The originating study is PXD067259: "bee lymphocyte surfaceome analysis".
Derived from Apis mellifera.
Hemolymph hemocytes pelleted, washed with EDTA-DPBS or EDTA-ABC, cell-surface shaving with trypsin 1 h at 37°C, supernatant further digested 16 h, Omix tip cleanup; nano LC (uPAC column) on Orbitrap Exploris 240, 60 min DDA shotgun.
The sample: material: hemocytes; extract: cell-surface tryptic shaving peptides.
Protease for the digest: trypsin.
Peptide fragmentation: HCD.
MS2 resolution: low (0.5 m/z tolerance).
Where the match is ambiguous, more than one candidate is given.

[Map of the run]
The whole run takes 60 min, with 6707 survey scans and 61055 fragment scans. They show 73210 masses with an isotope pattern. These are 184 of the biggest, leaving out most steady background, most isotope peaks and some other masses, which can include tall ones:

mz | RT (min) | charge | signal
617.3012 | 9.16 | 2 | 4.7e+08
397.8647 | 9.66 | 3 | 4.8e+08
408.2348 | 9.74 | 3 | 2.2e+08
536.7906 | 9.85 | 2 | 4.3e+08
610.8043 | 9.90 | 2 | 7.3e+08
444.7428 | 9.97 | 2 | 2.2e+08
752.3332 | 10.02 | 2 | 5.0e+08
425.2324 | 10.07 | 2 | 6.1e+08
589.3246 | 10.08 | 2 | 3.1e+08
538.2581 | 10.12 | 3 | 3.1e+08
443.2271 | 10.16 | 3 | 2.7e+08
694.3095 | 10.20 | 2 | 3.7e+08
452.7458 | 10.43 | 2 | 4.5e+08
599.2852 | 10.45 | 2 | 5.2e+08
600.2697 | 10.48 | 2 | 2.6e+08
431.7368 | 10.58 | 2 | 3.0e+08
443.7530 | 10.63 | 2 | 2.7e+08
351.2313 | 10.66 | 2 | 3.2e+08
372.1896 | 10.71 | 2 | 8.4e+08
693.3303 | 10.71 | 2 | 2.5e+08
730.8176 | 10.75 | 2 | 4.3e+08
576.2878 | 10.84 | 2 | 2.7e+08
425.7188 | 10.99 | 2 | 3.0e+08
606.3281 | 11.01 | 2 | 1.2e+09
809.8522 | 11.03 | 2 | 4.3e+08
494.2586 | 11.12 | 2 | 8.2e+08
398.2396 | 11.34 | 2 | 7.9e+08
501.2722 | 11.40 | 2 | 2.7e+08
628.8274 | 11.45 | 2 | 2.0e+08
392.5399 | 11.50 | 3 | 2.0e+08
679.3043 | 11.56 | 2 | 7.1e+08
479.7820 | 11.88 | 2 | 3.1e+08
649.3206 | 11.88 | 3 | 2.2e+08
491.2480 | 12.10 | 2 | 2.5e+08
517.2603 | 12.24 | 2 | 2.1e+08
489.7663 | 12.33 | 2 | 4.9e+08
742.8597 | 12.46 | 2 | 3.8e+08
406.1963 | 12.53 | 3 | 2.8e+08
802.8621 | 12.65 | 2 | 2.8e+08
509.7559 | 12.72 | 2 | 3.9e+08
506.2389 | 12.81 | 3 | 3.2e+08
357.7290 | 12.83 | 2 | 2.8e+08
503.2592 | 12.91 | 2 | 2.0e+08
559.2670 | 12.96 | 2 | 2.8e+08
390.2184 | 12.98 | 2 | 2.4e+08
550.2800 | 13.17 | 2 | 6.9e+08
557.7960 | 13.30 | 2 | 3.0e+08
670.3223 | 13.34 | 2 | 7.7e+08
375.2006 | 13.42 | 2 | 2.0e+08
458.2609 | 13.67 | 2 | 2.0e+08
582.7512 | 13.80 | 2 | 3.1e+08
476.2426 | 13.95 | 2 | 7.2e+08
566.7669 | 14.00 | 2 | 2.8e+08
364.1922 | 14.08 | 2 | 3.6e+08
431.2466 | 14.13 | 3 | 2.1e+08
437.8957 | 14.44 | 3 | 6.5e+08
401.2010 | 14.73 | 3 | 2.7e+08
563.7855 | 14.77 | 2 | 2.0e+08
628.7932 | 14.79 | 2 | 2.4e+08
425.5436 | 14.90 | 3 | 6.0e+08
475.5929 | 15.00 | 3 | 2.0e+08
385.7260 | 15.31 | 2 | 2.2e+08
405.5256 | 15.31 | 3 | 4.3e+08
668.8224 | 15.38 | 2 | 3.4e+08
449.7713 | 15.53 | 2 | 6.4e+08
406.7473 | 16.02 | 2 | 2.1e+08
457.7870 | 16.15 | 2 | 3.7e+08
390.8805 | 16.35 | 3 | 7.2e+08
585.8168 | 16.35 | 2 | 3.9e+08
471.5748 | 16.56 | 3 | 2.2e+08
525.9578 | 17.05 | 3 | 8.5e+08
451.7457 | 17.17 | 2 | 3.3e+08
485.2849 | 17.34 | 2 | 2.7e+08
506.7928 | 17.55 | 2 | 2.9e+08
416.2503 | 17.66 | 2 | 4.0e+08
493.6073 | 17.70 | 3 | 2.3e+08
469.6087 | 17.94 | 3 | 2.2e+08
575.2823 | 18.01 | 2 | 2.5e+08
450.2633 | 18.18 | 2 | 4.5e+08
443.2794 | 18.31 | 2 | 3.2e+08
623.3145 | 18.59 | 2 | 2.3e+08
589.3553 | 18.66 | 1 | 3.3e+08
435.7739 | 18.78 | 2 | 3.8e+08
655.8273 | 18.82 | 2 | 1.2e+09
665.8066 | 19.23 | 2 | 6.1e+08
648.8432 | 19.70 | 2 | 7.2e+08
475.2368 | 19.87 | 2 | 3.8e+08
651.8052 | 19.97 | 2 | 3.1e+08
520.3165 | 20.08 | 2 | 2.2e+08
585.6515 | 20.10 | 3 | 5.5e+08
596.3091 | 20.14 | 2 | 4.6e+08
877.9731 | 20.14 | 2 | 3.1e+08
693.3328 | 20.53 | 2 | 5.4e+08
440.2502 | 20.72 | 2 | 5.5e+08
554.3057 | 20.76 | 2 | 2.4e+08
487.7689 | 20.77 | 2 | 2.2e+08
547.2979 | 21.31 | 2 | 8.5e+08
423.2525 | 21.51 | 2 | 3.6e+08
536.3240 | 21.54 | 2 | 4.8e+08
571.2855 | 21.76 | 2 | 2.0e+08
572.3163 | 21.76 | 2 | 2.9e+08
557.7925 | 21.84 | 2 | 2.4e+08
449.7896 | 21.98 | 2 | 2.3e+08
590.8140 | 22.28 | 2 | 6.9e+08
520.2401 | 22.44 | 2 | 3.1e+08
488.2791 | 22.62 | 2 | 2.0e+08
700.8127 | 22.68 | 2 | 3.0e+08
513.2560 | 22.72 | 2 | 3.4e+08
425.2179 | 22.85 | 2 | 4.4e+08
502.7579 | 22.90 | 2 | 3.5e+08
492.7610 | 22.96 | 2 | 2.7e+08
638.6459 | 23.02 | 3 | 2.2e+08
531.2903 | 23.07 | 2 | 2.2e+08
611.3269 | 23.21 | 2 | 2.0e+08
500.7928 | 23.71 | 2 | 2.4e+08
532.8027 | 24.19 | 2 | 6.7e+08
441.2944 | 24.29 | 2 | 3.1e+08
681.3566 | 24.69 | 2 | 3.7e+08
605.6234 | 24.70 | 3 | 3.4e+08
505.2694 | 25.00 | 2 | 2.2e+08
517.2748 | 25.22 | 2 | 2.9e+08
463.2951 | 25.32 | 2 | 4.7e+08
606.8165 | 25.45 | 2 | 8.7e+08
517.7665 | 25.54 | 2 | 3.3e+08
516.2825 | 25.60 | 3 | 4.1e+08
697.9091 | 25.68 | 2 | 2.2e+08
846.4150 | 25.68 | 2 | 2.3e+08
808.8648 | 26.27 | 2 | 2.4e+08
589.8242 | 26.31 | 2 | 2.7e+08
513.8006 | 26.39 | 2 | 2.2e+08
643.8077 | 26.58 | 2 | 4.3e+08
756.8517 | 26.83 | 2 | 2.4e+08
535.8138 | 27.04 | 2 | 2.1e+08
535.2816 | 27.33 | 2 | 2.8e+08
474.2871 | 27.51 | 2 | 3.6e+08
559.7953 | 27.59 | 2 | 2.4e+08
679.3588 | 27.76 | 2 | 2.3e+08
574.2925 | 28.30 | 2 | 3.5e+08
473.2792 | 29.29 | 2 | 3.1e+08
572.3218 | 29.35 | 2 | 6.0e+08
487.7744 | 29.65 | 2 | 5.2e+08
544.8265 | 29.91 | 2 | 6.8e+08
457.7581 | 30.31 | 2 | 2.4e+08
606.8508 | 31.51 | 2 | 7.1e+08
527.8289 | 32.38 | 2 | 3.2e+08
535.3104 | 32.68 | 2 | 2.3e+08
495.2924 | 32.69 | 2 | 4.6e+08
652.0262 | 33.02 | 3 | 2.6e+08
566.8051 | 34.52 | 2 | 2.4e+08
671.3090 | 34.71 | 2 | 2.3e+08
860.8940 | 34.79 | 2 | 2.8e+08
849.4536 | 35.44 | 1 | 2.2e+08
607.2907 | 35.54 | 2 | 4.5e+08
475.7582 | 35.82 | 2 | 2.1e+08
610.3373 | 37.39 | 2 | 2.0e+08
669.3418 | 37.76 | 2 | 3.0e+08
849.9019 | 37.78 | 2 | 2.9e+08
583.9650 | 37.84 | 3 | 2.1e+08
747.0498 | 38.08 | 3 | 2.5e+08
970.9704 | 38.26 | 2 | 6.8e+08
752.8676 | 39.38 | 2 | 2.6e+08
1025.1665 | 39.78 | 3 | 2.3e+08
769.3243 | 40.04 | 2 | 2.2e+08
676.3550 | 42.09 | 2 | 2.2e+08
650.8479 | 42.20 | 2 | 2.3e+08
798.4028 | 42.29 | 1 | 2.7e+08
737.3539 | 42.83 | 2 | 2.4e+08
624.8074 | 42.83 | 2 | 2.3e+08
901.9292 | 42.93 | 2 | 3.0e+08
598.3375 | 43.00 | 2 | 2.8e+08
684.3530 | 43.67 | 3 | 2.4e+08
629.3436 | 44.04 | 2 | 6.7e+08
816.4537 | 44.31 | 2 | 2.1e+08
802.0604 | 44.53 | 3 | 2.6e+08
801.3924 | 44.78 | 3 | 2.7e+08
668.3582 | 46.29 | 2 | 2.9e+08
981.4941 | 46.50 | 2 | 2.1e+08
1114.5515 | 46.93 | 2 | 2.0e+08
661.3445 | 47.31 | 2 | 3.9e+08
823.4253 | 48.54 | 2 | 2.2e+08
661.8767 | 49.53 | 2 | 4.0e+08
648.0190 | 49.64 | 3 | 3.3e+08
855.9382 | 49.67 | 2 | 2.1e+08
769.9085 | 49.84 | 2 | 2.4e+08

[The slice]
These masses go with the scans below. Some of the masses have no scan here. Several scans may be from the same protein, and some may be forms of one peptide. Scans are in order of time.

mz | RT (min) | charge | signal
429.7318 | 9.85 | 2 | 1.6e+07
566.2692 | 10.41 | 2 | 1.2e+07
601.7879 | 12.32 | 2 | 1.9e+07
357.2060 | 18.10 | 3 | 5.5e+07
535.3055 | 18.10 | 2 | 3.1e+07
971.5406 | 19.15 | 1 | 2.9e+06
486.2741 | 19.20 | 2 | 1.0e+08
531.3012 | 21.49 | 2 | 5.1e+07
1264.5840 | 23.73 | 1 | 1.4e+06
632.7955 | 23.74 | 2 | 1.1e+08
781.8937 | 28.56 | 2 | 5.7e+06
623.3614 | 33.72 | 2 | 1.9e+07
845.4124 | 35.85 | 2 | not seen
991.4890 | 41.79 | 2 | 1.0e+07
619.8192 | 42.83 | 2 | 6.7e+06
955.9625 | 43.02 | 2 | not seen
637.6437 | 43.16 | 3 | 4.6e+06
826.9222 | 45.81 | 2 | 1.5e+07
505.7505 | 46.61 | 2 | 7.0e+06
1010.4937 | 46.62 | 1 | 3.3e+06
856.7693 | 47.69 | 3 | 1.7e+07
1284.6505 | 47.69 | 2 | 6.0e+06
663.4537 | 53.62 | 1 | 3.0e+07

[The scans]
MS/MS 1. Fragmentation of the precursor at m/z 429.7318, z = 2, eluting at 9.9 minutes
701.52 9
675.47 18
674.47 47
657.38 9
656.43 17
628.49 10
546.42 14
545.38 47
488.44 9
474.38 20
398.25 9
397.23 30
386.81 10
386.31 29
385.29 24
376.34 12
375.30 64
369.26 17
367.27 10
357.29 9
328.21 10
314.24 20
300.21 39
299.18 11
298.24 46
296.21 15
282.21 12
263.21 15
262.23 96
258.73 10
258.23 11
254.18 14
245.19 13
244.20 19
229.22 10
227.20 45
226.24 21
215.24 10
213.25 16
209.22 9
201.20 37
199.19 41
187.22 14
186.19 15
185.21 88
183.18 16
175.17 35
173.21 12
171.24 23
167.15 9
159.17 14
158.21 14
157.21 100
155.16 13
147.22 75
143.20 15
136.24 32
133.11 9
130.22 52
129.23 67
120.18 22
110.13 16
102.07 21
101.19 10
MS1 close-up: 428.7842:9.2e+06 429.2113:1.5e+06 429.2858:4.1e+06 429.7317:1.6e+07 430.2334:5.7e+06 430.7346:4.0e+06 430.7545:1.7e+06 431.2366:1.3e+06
Assignments:
147.22	y1+
262.23	y2+
375.30	y3+
474.38	y4+
545.38	y5+
674.47	y6+
386.31	y7++
185.21	b2+
314.24	b3+
385.29	b4+
129.23	y1-H2O+
244.20	y2-H2O+
656.43	y6-H2O+
167.15	b2-H2O+
296.21	b3-H2O+
367.27	b4-H2O+
157.21	a2+
357.29	y3-H2O+ or a4+
376.34	y3+ isotope
546.42	y5+ isotope
657.38	y6-H2O+ isotope
675.47	y6+ isotope
Suggested sequence: SPEAVIDK
How sure: firm
Protein: Apolipophorins (LOC408961, A0A7M7SQ18)

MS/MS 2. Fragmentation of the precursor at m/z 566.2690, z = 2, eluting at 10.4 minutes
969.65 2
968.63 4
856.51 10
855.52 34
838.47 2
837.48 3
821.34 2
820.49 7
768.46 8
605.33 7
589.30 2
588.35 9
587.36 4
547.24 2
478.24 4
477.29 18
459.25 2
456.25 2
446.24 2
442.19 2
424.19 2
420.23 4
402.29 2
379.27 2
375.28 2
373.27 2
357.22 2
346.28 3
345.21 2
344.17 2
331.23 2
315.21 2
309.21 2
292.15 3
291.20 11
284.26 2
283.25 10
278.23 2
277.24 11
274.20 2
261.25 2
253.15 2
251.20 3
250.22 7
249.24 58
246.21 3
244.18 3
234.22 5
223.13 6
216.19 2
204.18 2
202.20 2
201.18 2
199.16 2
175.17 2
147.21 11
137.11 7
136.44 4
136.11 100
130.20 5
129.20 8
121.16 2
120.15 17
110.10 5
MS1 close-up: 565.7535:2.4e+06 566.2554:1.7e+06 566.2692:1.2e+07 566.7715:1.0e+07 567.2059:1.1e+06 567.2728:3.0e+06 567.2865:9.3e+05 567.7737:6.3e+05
Assignments:
147.21	y1+
234.22	y2+
291.20	y3+
420.23	y4+
477.29	y5+
605.33	y6+
768.46	y7+
855.52	y8+
968.63	y9+
277.24	b2+
129.20	y1-H2O+
216.19	y2-H2O+
402.29	y4-H2O+
459.25	y5-H2O+
587.36	y6-H2O+
588.35	y6-NH3+
837.48	y8-H2O+
346.28	b3-H2O+
249.24	a2+
478.24	y5+ isotope
589.30	y6-NH3+ isotope
856.51	y8+ isotope
969.65	y9+ isotope
Suggested sequence: YLSYQGEGSK
How sure: firm
Protein: Apolipophorins (LOC408961, A0A7M7SQ18)

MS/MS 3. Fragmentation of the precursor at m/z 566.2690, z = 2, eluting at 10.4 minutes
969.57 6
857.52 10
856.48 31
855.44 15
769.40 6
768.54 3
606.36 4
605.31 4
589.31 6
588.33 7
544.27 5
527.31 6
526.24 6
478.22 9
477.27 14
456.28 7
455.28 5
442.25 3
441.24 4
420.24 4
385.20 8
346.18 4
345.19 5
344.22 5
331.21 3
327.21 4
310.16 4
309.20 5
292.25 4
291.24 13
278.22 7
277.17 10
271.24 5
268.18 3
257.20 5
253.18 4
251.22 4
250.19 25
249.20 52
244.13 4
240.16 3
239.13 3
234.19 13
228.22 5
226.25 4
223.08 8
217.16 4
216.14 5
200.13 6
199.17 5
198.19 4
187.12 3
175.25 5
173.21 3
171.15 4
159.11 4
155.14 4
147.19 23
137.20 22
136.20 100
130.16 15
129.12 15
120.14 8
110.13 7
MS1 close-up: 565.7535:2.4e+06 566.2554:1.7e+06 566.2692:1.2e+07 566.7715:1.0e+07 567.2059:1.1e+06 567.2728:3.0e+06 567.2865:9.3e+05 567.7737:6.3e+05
The same precursor as scan 2 and at about the same time. The peaks in common include scan 2's y1+, y2+, y3+, y4+, y5+, y6+, y7+ and y8+.
Assignments:
147.19	y1+
234.19	y2+
291.24	y3+
420.24	y4+
477.27	y5+
239.13	y5++
605.31	y6+
768.54	y7+
855.44	y8+
277.17	b2+
527.31	b4+
129.12	y1-H2O+
216.14	y2-H2O+
588.33	y6-NH3+
249.20	a2+
Suggested sequence: YLSYQGEGSK
How sure: firm
Protein: Apolipophorins (LOC408961, A0A7M7SQ18)

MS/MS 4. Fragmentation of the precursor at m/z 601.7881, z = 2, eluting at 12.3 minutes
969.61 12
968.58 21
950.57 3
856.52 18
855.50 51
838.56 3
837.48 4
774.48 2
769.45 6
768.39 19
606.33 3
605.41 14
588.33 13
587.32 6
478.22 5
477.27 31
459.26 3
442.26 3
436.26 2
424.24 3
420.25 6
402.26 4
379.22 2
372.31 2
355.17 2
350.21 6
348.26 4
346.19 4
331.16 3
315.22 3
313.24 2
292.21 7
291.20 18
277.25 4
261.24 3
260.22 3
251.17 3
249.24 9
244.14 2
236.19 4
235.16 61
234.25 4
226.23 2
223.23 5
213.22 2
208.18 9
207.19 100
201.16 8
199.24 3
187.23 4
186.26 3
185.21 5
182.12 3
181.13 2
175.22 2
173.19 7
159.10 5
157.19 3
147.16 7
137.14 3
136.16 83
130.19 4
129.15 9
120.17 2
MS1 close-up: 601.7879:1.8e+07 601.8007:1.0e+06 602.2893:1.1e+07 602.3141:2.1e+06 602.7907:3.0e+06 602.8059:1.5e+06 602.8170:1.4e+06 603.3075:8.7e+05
Against scan 2, this peptide measures about 71.04 Da heavier. The peaks in common include that scan's y2+, y3+, y4+, y5+, y6+, y7+, y8+ and y9+. Shifted by that mass: that scan's b2+ to 348.26 (b3+ here).
Assignments:
147.16	y1+
234.25	y2+
291.20	y3+
420.25	y4+
477.27	y5+
605.41	y6+
768.39	y7+
855.50	y8+
968.58	y9+
235.16	b2+
348.26	b3+
129.15	y1-H2O+
402.26	y4-H2O+
459.26	y5-H2O+
587.32	y6-H2O+
588.33	y6-NH3+
837.48	y8-H2O+
950.57	y9-H2O+
207.19	a2+
136.16	Imm-Y
478.22	y5+ isotope
606.33	y6+ isotope
769.45	y7+ isotope
838.56	y8-H2O+ isotope
856.52	y8+ isotope
969.61	y9+ isotope
Suggested sequence: AYLSYQGEGSK
How sure: firm
Protein: Apolipophorins (LOC408961, A0A7M7SQ18)

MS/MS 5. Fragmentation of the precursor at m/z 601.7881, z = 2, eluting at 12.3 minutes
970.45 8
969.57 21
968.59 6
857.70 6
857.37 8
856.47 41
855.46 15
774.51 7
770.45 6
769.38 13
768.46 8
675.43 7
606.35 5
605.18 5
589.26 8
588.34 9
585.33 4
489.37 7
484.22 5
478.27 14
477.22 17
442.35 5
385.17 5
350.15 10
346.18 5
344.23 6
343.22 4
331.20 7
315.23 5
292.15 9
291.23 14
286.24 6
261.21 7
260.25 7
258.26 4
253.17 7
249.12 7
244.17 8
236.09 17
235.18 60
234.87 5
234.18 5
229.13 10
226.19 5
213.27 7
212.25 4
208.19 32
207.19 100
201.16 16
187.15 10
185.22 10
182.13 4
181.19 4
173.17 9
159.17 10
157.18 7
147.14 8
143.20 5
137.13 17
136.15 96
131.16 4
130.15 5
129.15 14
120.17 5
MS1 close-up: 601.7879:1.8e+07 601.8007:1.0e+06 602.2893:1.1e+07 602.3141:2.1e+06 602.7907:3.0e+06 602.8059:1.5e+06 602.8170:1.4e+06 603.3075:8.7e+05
Same precursor as scan 4 and at about the same time. Recurring here: scan 4's b2+, y1+, y2+, y3+, y5+, y7+, y8+ and y9+.
Assignments:
147.14	y1+
234.18	y2+
291.23	y3+
477.22	y5+
768.46	y7+
855.46	y8+
968.59	y9+
235.18	b2+
969.57	b9+
129.15	y1-H2O+
588.34	y6-NH3+
207.19	a2+
136.15	Imm-Y
970.45	b9+ isotope
Suggested sequence: AYLSYQGEGSK
How sure: firm
Protein: Apolipophorins (LOC408961, A0A7M7SQ18)

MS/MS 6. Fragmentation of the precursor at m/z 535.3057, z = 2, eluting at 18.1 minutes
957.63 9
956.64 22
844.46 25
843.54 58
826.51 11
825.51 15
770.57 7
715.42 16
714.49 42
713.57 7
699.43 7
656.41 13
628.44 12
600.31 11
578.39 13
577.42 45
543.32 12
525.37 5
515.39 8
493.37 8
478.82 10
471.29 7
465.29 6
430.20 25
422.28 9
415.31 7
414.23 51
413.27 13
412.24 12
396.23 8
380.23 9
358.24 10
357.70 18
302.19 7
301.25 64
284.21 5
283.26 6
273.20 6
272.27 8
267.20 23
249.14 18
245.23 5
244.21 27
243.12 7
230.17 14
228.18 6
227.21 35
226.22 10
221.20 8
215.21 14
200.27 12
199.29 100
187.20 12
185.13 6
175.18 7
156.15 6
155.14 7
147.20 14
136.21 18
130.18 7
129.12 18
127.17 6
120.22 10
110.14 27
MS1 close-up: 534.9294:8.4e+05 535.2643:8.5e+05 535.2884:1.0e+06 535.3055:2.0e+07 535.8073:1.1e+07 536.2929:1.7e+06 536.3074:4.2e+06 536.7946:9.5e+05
Assignments:
147.20	y1+
244.21	y2+
301.25	y3+
414.23	y4+
577.42	y5+
714.49	y6+
357.70	y6++
843.54	y7+
422.28	y7++
956.64	y8+
478.82	y8++
227.21	b2+
493.37	b4+
656.41	b5+
129.12	y1-H2O+
226.22	y2-H2O+
283.26	y3-H2O+
825.51	y7-H2O+
199.29	a2+
465.29	a4+
628.44	a5+
110.14	Imm-H
136.21	Imm-Y
415.31	y4+ isotope
578.39	y5+ isotope
715.42	y6+ isotope
844.46	y7+ isotope
957.63	y8+ isotope
Suggested sequence: LLEHYLGPK
How sure: firm
Protein: Apolipophorins (LOC408961, A0A7M7SQ18)

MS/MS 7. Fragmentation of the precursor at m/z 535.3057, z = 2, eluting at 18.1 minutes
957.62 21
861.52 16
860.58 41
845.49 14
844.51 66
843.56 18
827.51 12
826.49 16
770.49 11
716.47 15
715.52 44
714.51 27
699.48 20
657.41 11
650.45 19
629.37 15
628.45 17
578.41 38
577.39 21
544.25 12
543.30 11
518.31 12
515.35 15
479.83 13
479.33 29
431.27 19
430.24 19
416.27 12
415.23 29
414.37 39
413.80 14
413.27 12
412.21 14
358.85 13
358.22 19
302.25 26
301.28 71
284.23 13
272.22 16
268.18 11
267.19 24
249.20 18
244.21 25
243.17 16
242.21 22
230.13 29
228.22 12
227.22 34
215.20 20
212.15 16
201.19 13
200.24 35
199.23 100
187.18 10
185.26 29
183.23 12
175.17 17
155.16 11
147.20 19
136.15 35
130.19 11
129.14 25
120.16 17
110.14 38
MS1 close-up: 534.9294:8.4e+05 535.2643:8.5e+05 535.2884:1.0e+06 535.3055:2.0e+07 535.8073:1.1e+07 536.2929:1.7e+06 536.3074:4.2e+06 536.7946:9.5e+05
Same precursor as scan 6 and at about the same time. Recurring here: scan 6's b2+, y1+, y2+, y3+, y4+, y5+, y6+ and y7+.
Assignments:
147.20	y1+
244.21	y2+
301.28	y3+
414.37	y4+
577.39	y5+
714.51	y6+
843.56	y7+
227.22	b2+
826.49	b7+
129.14	y1-H2O+
284.23	y3-NH3+
199.23	a2+
628.45	a5+
110.14	Imm-H
136.15	Imm-Y
Suggested sequence: LLEHYLGPK
How sure: firm
Protein: Apolipophorins (LOC408961, A0A7M7SQ18)

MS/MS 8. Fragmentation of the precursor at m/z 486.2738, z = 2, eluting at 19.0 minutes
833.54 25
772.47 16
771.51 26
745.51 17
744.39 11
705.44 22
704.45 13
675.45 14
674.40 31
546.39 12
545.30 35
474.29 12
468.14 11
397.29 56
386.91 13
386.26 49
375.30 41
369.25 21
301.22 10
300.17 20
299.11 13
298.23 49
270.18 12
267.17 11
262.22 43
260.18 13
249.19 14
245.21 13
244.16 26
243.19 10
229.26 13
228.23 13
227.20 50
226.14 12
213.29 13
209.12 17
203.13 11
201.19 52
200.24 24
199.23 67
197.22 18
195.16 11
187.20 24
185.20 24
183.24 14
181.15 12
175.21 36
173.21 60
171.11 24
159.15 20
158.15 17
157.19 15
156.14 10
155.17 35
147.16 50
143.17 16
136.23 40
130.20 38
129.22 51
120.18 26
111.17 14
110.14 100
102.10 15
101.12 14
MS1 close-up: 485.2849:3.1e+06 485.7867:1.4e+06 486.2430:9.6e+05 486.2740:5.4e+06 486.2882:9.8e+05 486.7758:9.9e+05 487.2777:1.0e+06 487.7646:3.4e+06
Against scan 1, this peptide measures about 113.08 Da heavier. Recurring here: that scan's y1+, y2+, y3+, y4+, y5+, y6+ and y7++. Moved by the same mass: that scan's b2+ to 298.23 (b3+ here).
Assignments:
147.16	y1+
262.22	y2+
375.30	y3+
474.29	y4+
545.30	y5+
674.40	y6+
771.51	y7+
386.26	y7++
201.19	b2+
298.23	b3+
129.22	y1-H2O+
244.16	y2-H2O+
183.24	b2-H2O+
173.21	a2+
270.18	a3+
546.39	y5+ isotope
675.45	y6+ isotope
772.47	y7+ isotope
Suggested sequence: LSPEAVIDK
How sure: firm
Protein: Apolipophorins (LOC408961, A0A7M7SQ18)

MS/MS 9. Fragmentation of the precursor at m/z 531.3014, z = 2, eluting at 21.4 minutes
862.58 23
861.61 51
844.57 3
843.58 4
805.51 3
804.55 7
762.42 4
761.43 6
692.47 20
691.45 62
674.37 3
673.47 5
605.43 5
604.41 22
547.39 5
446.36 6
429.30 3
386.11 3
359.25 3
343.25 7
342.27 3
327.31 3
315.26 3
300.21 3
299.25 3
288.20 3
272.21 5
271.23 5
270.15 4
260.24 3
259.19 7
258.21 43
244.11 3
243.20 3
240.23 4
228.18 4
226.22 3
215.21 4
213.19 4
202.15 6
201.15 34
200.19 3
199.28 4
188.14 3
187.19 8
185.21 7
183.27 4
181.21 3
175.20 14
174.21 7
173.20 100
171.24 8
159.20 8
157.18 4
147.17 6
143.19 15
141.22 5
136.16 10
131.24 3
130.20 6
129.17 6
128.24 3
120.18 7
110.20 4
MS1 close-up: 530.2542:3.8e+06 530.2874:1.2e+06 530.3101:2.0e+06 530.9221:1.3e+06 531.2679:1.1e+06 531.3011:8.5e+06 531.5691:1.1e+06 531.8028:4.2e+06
Assignments:
175.20	y1+
288.20	y2+
359.25	y3+
446.36	y4+
547.39	y5+
604.41	y6+
691.45	y7+
804.55	y8+
861.61	y9+
201.15	b2+
258.21	b3+
157.18	y1-H2O+
271.23	y2-NH3+
342.27	y3-NH3+
429.30	y4-NH3+
673.47	y7-H2O+
843.58	y9-H2O+
183.27	b2-H2O+
240.23	b3-H2O+
173.20	a2+
343.25	a4+
605.43	y6+ isotope
692.47	y7+ isotope
805.51	y8+ isotope
862.58	y9+ isotope
Suggested sequence: SLGLSGTSALR
How sure: firm
Protein: Apolipophorins (LOC408961, A0A7M7SQ18)

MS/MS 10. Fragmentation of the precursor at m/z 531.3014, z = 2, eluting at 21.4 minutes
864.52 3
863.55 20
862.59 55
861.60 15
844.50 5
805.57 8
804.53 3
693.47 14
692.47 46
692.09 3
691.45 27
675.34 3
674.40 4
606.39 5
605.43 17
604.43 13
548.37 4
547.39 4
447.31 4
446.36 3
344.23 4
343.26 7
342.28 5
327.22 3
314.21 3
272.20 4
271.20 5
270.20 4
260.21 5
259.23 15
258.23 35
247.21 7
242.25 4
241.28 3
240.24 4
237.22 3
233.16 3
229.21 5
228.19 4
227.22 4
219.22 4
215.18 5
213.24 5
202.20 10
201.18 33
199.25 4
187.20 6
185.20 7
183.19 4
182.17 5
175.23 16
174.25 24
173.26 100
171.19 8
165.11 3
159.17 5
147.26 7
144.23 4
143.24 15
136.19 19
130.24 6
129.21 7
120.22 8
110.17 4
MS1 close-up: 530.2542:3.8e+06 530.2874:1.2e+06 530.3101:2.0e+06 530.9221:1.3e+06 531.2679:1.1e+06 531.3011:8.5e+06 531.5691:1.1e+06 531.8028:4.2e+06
The same precursor as scan 9 and at about the same time. Recurring here: scan 9's b3+, y1+, y4+, y5+, y6+, y7+, y8+ and y9+.
Assignments:
175.23	y1+
446.36	y4+
547.39	y5+
604.43	y6+
691.45	y7+
804.53	y8+
861.60	y9+
201.18	b2+
258.23	b3+
271.20	y2-NH3+
342.28	y3-NH3+
674.40	y7-NH3+
844.50	y9-NH3+
240.24	b3-H2O+
173.26	a2+
343.26	a4+
Suggested sequence: SLGLSGTSALR
How sure: firm
Protein: Apolipophorins (LOC408961, A0A7M7SQ18)

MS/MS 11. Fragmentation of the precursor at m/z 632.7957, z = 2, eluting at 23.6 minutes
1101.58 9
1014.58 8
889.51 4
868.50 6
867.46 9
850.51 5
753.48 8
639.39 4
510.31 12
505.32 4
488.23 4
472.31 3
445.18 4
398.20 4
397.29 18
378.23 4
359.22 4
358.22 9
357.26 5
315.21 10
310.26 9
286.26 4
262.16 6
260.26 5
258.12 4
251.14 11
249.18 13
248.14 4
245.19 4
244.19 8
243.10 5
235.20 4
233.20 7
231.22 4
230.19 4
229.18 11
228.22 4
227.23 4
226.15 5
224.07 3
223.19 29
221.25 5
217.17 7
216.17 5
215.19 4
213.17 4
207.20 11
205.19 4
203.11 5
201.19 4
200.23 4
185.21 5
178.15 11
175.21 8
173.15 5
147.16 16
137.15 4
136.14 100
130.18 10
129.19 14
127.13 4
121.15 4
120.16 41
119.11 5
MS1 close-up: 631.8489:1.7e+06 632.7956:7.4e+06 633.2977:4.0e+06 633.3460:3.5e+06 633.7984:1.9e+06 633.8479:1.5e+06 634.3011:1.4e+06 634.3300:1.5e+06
Assignments:
147.16	y1+
310.26	y2+
397.29	y3+
510.31	y4+
639.39	y5+
753.48	y6+
867.46	y7+
1014.58	y8+
1101.58	y9+
251.14	b2+
398.20	b3+
129.19	y1-H2O+
233.20	b2-H2O+
223.19	a2+
120.16	Imm-F
Suggested sequence: YSFNNELSYK
How sure: firm
Protein: Apolipophorins (LOC408961, A0A7M7SQ18)

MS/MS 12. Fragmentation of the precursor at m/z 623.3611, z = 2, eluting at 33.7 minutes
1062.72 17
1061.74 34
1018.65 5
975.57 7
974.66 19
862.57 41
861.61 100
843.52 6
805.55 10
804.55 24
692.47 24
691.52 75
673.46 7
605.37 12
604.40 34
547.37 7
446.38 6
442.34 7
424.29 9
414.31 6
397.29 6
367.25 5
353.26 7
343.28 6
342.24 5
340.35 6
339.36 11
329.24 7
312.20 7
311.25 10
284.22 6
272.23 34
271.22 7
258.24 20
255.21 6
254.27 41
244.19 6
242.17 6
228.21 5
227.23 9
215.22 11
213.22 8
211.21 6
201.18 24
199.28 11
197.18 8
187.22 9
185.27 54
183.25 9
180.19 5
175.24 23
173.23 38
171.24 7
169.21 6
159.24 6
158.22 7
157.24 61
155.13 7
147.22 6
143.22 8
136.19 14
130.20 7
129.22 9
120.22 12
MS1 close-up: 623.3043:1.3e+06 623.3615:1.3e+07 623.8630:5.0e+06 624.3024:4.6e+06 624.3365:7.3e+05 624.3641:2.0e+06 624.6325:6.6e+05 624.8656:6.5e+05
Against scan 9, the neutral mass is about 184.12 Da heavier. The peaks in common include that scan's y1+, y4+, y5+, y6+, y7+, y8+ and y9+. Moved by the same mass: that scan's b3+ to 442.34 (b5+ here).
Assignments:
175.24	y1+
446.38	y4+
547.37	y5+
604.40	y6+
691.52	y7+
804.55	y8+
861.61	y9+
974.66	y10+
1061.74	y11+
185.27	b2+
272.23	b3+
442.34	b5+
271.22	y2-NH3+
342.24	y3-NH3+
673.46	y7-H2O+
843.52	y9-H2O+
254.27	b3-H2O+
367.25	b4-H2O+
424.29	b5-H2O+
244.19	a3+
414.31	a5+
157.24	a2+ or y1-H2O+
605.37	y6+ isotope
692.47	y7+ isotope
805.55	y8+ isotope
862.57	y9+ isotope
975.57	y10+ isotope
1062.72	y11+ isotope
Suggested sequence: ALSLGLSGTSALR
How sure: firm
Protein: Apolipophorins (LOC408961, A0A7M7SQ18)

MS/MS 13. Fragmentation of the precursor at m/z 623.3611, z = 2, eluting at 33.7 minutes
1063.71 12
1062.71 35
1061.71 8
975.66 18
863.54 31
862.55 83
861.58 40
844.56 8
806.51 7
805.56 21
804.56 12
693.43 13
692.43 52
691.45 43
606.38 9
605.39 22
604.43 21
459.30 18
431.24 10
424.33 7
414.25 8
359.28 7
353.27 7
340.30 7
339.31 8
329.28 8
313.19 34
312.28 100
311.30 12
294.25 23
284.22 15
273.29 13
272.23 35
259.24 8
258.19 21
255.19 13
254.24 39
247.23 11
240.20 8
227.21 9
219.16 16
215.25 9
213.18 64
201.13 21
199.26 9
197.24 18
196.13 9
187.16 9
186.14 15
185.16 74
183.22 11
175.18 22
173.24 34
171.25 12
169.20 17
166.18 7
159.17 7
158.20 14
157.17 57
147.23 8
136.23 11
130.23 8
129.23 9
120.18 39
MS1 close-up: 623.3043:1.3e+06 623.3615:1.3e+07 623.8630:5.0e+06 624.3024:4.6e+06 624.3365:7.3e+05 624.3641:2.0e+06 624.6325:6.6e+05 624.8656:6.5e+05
The same precursor as scan 12 and at about the same time. Recurring here: that scan's b2+, b3+, y1+, y6+, y7+, y8+, y9+ and y11+.
Assignments:
175.18	y1+
359.28	y3+
604.43	y6+
691.45	y7+
804.56	y8+
861.58	y9+
431.24	y9++
1061.71	y11+
185.16	b2+
272.23	b3+
844.56	y9-NH3+
254.24	b3-H2O+
424.33	b5-H2O+
157.17	a2+
414.25	a5+
Suggested sequence: ALSLGLSGTSALR
How sure: firm
Protein: Apolipophorins (LOC408961, A0A7M7SQ18)

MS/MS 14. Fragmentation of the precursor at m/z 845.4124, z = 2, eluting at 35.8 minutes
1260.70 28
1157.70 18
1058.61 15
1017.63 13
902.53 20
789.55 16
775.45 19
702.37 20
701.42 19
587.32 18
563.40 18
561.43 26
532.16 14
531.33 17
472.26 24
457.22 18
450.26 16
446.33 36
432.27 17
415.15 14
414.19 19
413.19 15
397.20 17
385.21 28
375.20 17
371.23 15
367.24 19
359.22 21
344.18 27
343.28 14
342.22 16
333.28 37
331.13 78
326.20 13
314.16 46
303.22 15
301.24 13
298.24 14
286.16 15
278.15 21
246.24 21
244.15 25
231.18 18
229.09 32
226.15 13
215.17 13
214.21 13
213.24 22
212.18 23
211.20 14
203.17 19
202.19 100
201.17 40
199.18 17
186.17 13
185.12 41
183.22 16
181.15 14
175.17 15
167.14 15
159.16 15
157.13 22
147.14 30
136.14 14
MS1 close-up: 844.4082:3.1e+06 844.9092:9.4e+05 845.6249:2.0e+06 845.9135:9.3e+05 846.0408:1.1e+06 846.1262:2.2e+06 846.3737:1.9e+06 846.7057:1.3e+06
Assignments:
147.14	y1+
246.24	y2+
333.28	y3+
446.33	y4+
561.43	y5+
789.55	y7+
902.53	y8+
1017.63	y9+
1260.70	y11+
202.19	b2+
331.13	b3+
185.12	b2-NH3+
314.16	b3-NH3+
413.19	b4-NH3+
303.22	a3+
Suggested sequence: SNEVDQDLDIDLSVK
How sure: firm
Protein: Apolipophorins (LOC408961, A0A7M7SQ18)

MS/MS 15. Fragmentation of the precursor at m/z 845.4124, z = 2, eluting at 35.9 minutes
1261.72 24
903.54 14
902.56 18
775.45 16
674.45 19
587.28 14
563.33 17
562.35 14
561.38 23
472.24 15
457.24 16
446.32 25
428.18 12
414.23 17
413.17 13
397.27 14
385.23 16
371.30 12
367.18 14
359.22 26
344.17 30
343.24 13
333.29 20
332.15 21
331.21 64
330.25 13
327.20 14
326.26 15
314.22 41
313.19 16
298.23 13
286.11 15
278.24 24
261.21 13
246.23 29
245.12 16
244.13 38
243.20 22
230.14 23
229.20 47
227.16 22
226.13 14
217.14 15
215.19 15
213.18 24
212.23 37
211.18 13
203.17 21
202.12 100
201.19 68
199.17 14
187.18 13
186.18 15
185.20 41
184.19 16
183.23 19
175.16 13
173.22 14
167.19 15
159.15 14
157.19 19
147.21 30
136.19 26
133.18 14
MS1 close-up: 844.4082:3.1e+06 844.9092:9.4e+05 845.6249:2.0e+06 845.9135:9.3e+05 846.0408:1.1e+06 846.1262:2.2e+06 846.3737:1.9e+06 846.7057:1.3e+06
The same precursor as scan 14 and at about the same time. The peaks in common include scan 14's b2+, b3+, y1+, y2+, y3+, y4+, y5+ and y8+.
Assignments:
147.21	y1+
246.23	y2+
333.29	y3+
446.32	y4+
561.38	y5+
674.45	y6+
902.56	y8+
202.12	b2+
331.21	b3+
229.20	y2-NH3+
185.20	b2-NH3+
313.19	b3-H2O+
314.22	b3-NH3+
413.17	b4-NH3+
Suggested sequence: SNEVDQDLDIDLSVK
How sure: firm
Protein: Apolipophorins (LOC408961, A0A7M7SQ18)

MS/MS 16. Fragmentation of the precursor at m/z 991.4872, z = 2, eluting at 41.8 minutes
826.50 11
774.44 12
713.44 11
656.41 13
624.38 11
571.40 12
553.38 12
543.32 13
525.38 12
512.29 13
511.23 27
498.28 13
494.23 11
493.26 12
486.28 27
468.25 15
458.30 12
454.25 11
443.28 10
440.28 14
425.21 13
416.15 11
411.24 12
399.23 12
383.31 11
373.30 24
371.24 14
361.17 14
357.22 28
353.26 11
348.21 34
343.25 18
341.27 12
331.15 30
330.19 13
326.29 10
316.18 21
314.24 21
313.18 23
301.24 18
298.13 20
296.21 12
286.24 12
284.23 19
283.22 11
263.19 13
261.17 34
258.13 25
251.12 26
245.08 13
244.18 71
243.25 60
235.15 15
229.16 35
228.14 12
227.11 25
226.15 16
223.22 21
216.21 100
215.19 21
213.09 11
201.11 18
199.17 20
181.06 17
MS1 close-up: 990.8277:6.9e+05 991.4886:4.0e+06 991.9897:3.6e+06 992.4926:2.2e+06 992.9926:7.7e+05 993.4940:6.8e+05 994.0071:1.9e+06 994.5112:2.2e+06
Assignments:
261.17	y2+
348.21	y3+
511.23	y4+
229.16	b2+
316.18	b3+
486.28	b5+
656.41	b7+
243.25	y2-H2O+
330.19	y3-H2O+
331.15	y3-NH3+
493.26	y4-H2O+
298.13	b3-H2O+
411.24	b4-H2O+
468.25	b5-H2O+
826.50	b9-H2O+
201.11	a2+
458.30	a5+
571.40	a6+
Suggested sequence: IDSLGLGSTLDSNVVYSQN
How sure: good
Protein: Apolipophorins (LOC408961, A0A7M7SQ18)

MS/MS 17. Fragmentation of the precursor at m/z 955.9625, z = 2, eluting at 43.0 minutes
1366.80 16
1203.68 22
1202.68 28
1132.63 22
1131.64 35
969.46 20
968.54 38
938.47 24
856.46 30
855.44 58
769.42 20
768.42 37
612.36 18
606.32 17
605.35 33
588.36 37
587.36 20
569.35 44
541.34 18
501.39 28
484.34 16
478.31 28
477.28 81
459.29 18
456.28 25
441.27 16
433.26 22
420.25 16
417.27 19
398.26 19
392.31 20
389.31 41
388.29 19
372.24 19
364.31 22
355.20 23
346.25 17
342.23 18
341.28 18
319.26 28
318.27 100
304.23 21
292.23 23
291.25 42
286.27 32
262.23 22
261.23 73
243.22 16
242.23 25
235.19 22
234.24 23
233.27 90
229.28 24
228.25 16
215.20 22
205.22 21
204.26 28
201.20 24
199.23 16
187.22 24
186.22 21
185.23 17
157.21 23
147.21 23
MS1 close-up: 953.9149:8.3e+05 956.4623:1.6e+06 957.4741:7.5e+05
Against scan 4, this peptide measures about 708.35 Da heavier. Recurring here: scan 4's y2+, y3+, y4+, y5+, y6+, y7+, y8+ and y9+.
Assignments:
147.21	y1+
234.24	y2+
291.25	y3+
420.25	y4+
477.28	y5+
605.35	y6+
768.42	y7+
855.44	y8+
968.54	y9+
1131.64	y10+
1202.68	y11+
261.23	b2+
318.27	b3+
417.27	b4+
459.29	y5-H2O+
587.36	y6-H2O+
588.36	y6-NH3+
233.27	a2+
389.31	a4+
478.31	y5+ isotope
606.32	y6+ isotope
769.42	y7+ isotope
856.46	y8+ isotope
969.46	y9+ isotope
1132.63	y10+ isotope
1203.68	y11+ isotope
Suggested sequence: LFGVEYAYLSYQGEGSK
How sure: firm
Protein: Apolipophorins (LOC408961, A0A7M7SQ18)

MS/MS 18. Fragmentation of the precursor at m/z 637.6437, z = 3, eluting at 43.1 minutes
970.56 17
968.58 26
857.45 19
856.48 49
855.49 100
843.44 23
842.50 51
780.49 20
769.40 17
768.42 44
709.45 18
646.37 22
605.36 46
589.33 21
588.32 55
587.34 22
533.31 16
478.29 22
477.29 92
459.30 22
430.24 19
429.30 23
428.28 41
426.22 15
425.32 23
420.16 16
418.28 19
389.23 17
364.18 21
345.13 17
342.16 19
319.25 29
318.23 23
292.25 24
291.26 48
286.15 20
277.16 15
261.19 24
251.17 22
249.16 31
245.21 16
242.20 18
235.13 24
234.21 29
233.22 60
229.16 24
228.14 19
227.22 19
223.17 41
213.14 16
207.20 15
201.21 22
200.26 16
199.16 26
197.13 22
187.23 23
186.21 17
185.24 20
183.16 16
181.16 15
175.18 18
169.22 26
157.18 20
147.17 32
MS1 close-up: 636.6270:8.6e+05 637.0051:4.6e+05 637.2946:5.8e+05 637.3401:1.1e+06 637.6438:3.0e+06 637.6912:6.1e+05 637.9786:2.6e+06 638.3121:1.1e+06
The same neutral mass as scan 17, in a different charge state and at about the same time. The peaks in common include scan 17's y1+, y2+, y3+, y5+, y6+, y7+, y8+ and y9+.
Assignments:
147.17	y1+
234.21	y2+
291.26	y3+
477.29	y5+
605.36	y6+
768.42	y7+
855.49	y8+
428.28	y8++
968.58	y9+
261.19	b2+
318.23	b3+
709.45	b6+
780.49	b7+
459.30	y5-H2O+
587.34	y6-H2O+
588.32	y6-NH3+
233.22	a2+
478.29	y5+ isotope
589.33	y6-NH3+ isotope
769.40	y7+ isotope
856.48	y8+ isotope
Suggested sequence: LFGVEYAYLSYQGEGSK
How sure: firm
Protein: Apolipophorins (LOC408961, A0A7M7SQ18)

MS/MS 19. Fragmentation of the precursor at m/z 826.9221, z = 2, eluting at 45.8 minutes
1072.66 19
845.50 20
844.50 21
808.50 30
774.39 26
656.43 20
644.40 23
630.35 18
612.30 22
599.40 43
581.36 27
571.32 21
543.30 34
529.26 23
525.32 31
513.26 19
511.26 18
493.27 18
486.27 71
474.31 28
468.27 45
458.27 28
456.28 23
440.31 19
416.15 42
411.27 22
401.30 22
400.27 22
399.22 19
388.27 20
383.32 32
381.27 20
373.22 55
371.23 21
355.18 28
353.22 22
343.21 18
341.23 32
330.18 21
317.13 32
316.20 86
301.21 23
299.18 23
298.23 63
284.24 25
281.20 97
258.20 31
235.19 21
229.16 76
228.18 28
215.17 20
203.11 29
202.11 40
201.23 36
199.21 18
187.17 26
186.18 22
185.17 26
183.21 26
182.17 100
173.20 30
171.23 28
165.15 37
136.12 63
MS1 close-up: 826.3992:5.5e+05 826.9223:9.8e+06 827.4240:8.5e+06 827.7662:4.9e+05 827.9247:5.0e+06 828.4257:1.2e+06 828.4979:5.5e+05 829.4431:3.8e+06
Relative to scan 16, the neutral mass is about 329.13 Da lighter. Recurring here: that scan's b2+, b3+, b5+ and b7+. Shifted by that mass: scan 16's y4+ to 182.17 (y1+ here).
Assignments:
182.17	y1+
281.20	y2+
229.16	b2+
316.20	b3+
486.27	b5+
599.40	b6+
656.43	b7+
844.50	b9+
1072.66	b11+
298.23	b3-H2O+
411.27	b4-H2O+
468.27	b5-H2O+
201.23	a2+
401.30	a4+
458.27	a5+
571.32	a6+
581.36	y5+ or b6-H2O+
136.12	Imm-Y
Suggested sequence: IDSLGLGSTLDSNVVY
How sure: firm
Protein: Apolipophorins (LOC408961, A0A7M7SQ18)

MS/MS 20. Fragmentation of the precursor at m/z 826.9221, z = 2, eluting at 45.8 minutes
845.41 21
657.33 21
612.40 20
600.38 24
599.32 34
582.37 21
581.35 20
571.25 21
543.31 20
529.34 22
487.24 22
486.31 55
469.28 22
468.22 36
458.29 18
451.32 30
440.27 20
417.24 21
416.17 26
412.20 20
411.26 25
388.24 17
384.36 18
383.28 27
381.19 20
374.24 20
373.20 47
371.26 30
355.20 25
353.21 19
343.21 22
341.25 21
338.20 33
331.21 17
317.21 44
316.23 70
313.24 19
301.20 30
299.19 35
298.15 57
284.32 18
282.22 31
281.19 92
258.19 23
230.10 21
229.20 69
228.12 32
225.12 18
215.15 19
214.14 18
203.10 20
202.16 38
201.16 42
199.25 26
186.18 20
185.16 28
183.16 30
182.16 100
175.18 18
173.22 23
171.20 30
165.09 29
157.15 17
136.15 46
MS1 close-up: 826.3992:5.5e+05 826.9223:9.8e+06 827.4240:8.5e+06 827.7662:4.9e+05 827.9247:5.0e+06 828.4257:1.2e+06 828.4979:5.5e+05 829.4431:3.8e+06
The same precursor as scan 19 and at about the same time. The peaks in common include that scan's b2+, b3+, b5+, b6+, y1+ and y2+.
Assignments:
182.16	y1+
281.19	y2+
229.20	b2+
316.23	b3+
486.31	b5+
599.32	b6+
298.15	b3-H2O+
411.26	b4-H2O+
468.22	b5-H2O+
201.16	a2+
458.29	a5+
581.35	y5+ or b6-H2O+
136.15	Imm-Y
487.24	b5+ isotope
Suggested sequence: IDSLGLGSTLDSNVVY
How sure: good
Protein: Apolipophorins (LOC408961, A0A7M7SQ18)

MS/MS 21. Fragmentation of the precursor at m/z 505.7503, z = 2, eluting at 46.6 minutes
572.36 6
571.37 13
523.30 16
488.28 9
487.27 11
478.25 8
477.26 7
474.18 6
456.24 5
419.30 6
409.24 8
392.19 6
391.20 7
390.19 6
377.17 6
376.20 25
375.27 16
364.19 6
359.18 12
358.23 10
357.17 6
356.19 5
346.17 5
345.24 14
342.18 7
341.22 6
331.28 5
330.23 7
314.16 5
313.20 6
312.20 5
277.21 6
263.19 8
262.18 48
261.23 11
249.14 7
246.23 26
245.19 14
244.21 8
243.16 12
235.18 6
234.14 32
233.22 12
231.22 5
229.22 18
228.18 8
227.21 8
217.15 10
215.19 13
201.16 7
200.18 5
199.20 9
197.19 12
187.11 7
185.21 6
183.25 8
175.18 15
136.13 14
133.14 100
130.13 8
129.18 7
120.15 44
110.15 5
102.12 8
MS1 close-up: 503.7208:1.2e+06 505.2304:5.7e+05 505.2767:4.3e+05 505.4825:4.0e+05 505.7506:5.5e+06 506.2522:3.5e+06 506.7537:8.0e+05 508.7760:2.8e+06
Assignments:
133.14	y1+
246.23	y2+
375.27	y3+
262.18	b2+
376.20	b3+
523.30	b4+
229.22	y2-NH3+
245.19	b2-NH3+
359.18	b3-NH3+
234.14	a2+
358.23	b3-H2O+ or y3-NH3+
120.15	Imm-F
377.17	b3+ isotope
Suggested sequence: NFNFLELN
How sure: firm
Protein: Apolipophorins (LOC408961, A0A7M7SQ18)

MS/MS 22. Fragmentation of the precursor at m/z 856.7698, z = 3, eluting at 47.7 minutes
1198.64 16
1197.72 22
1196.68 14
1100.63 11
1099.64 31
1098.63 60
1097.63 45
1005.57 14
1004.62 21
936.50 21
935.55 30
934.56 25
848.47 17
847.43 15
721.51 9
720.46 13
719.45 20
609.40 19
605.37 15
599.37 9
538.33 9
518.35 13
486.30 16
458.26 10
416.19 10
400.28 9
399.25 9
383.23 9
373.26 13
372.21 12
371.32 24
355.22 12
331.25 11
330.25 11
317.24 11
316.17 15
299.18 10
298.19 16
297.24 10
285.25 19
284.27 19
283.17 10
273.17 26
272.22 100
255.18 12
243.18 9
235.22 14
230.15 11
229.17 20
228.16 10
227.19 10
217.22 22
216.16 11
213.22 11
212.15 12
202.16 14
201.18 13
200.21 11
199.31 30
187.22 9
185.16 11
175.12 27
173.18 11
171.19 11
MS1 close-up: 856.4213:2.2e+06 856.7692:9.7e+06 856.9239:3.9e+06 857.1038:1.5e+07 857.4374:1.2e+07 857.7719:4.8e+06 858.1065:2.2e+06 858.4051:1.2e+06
Relative to scan 16, the neutral mass is about 586.33 Da heavier. The peaks in common include scan 16's b2+, b3+ and b5+. Moved by the same mass: scan 16's y2+ to 847.43 (y7+ here), y3+ to 934.56 (y8+ here), y4+ to 1097.63 (y9+ here).
Assignments:
175.12	y1+
272.22	y2+
371.32	y3+
518.35	y4+
605.37	y5+
719.45	y6+
847.43	y7+
934.56	y8+
1097.63	y9+
1196.68	y10+
229.17	b2+
316.17	b3+
486.30	b5+
599.37	b6+
1197.72	b23++
255.18	y2-NH3+
298.19	b3-H2O+
201.18	a2+
458.26	a5+
Suggested sequence: IDSLGLGSTLDSNVVYSQNSFVPR
How sure: firm
Protein: Apolipophorins (LOC408961, A0A7M7SQ18)

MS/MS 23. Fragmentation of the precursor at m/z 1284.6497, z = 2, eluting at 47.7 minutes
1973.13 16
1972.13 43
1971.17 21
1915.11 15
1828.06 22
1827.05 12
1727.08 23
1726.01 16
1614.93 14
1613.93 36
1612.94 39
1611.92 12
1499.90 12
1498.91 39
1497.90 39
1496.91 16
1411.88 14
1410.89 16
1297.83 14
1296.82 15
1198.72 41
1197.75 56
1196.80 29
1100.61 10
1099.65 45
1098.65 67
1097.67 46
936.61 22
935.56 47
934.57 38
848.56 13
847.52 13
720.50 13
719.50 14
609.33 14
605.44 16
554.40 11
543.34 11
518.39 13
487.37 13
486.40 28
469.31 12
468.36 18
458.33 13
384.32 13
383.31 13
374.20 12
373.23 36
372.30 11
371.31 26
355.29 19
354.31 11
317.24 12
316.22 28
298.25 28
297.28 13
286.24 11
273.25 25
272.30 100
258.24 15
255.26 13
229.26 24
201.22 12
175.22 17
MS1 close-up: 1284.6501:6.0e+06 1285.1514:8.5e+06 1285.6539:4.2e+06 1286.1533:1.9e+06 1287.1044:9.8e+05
The same neutral mass as scan 22, in a different charge state and at about the same time. The peaks in common include scan 22's y3+, y4+, y5+, y6+, y7+, y8+, y9+ and y10+.
Assignments:
175.22	y1+
272.30	y2+
371.31	y3+
518.39	y4+
605.44	y5+
719.50	y6+
847.52	y7+
934.57	y8+
1097.67	y9+
1196.80	y10+
1496.91	y13+
1611.92	y14+
229.26	b2+
316.22	b3+
486.40	b5+
255.26	y2-NH3+
354.31	y3-NH3+
298.25	b3-H2O+
468.36	b5-H2O+
201.22	a2+
458.33	a5+
487.37	b5+ isotope
Suggested sequence: IDSLGLGSTLDSNVVYSQNSFVPR
How sure: firm
Protein: Apolipophorins (LOC408961, A0A7M7SQ18)

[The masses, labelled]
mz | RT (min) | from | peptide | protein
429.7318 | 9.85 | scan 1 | SPEAVIDK | Apolipophorins (A0A7M7SQ18)
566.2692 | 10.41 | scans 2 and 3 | YLSYQGEGSK | Apolipophorins (A0A7M7SQ18)
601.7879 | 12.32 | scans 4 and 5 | AYLSYQGEGSK | Apolipophorins (A0A7M7SQ18)
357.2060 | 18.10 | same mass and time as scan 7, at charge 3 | LLEHYLGPK | Apolipophorins (A0A7M7SQ18)
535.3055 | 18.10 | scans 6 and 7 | LLEHYLGPK | Apolipophorins (A0A7M7SQ18)
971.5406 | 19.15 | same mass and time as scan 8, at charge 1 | LSPEAVIDK | Apolipophorins (A0A7M7SQ18)
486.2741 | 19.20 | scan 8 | LSPEAVIDK | Apolipophorins (A0A7M7SQ18)
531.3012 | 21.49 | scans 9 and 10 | SLGLSGTSALR | Apolipophorins (A0A7M7SQ18)
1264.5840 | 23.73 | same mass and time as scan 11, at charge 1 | YSFNNELSYK | Apolipophorins (A0A7M7SQ18)
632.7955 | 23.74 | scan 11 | YSFNNELSYK | Apolipophorins (A0A7M7SQ18)
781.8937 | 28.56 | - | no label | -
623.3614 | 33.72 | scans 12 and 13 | ALSLGLSGTSALR | Apolipophorins (A0A7M7SQ18)
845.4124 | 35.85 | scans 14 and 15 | SNEVDQDLDIDLSVK | Apolipophorins (A0A7M7SQ18)
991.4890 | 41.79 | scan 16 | IDSLGLGSTLDSNVVYSQN | Apolipophorins (A0A7M7SQ18)
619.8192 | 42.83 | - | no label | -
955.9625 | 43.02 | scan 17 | LFGVEYAYLSYQGEGSK | Apolipophorins (A0A7M7SQ18)
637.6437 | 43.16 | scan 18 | LFGVEYAYLSYQGEGSK | Apolipophorins (A0A7M7SQ18)
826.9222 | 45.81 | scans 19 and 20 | IDSLGLGSTLDSNVVY | Apolipophorins (A0A7M7SQ18)
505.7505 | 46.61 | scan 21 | NFNFLELN | Apolipophorins (A0A7M7SQ18)
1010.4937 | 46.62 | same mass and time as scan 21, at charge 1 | NFNFLELN | Apolipophorins (A0A7M7SQ18)
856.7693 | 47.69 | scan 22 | IDSLGLGSTLDSNVVYSQNSFVPR | Apolipophorins (A0A7M7SQ18)
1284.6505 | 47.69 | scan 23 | IDSLGLGSTLDSNVVYSQNSFVPR | Apolipophorins (A0A7M7SQ18)
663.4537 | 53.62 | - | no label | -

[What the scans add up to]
- Scans 1, 2, 3, 4, 5, 6, 7, 8, 9, 10, 11, 12, 13, 14, 15, 16, 17, 18, 19, 20, 21, 22 and 23: 14 peptides of Apolipophorins (LOC408961, A0A7M7SQ18). These scans cover residues 607-640, 654-661, 670-678, 734-774 and 813-825 of its 3382 residues.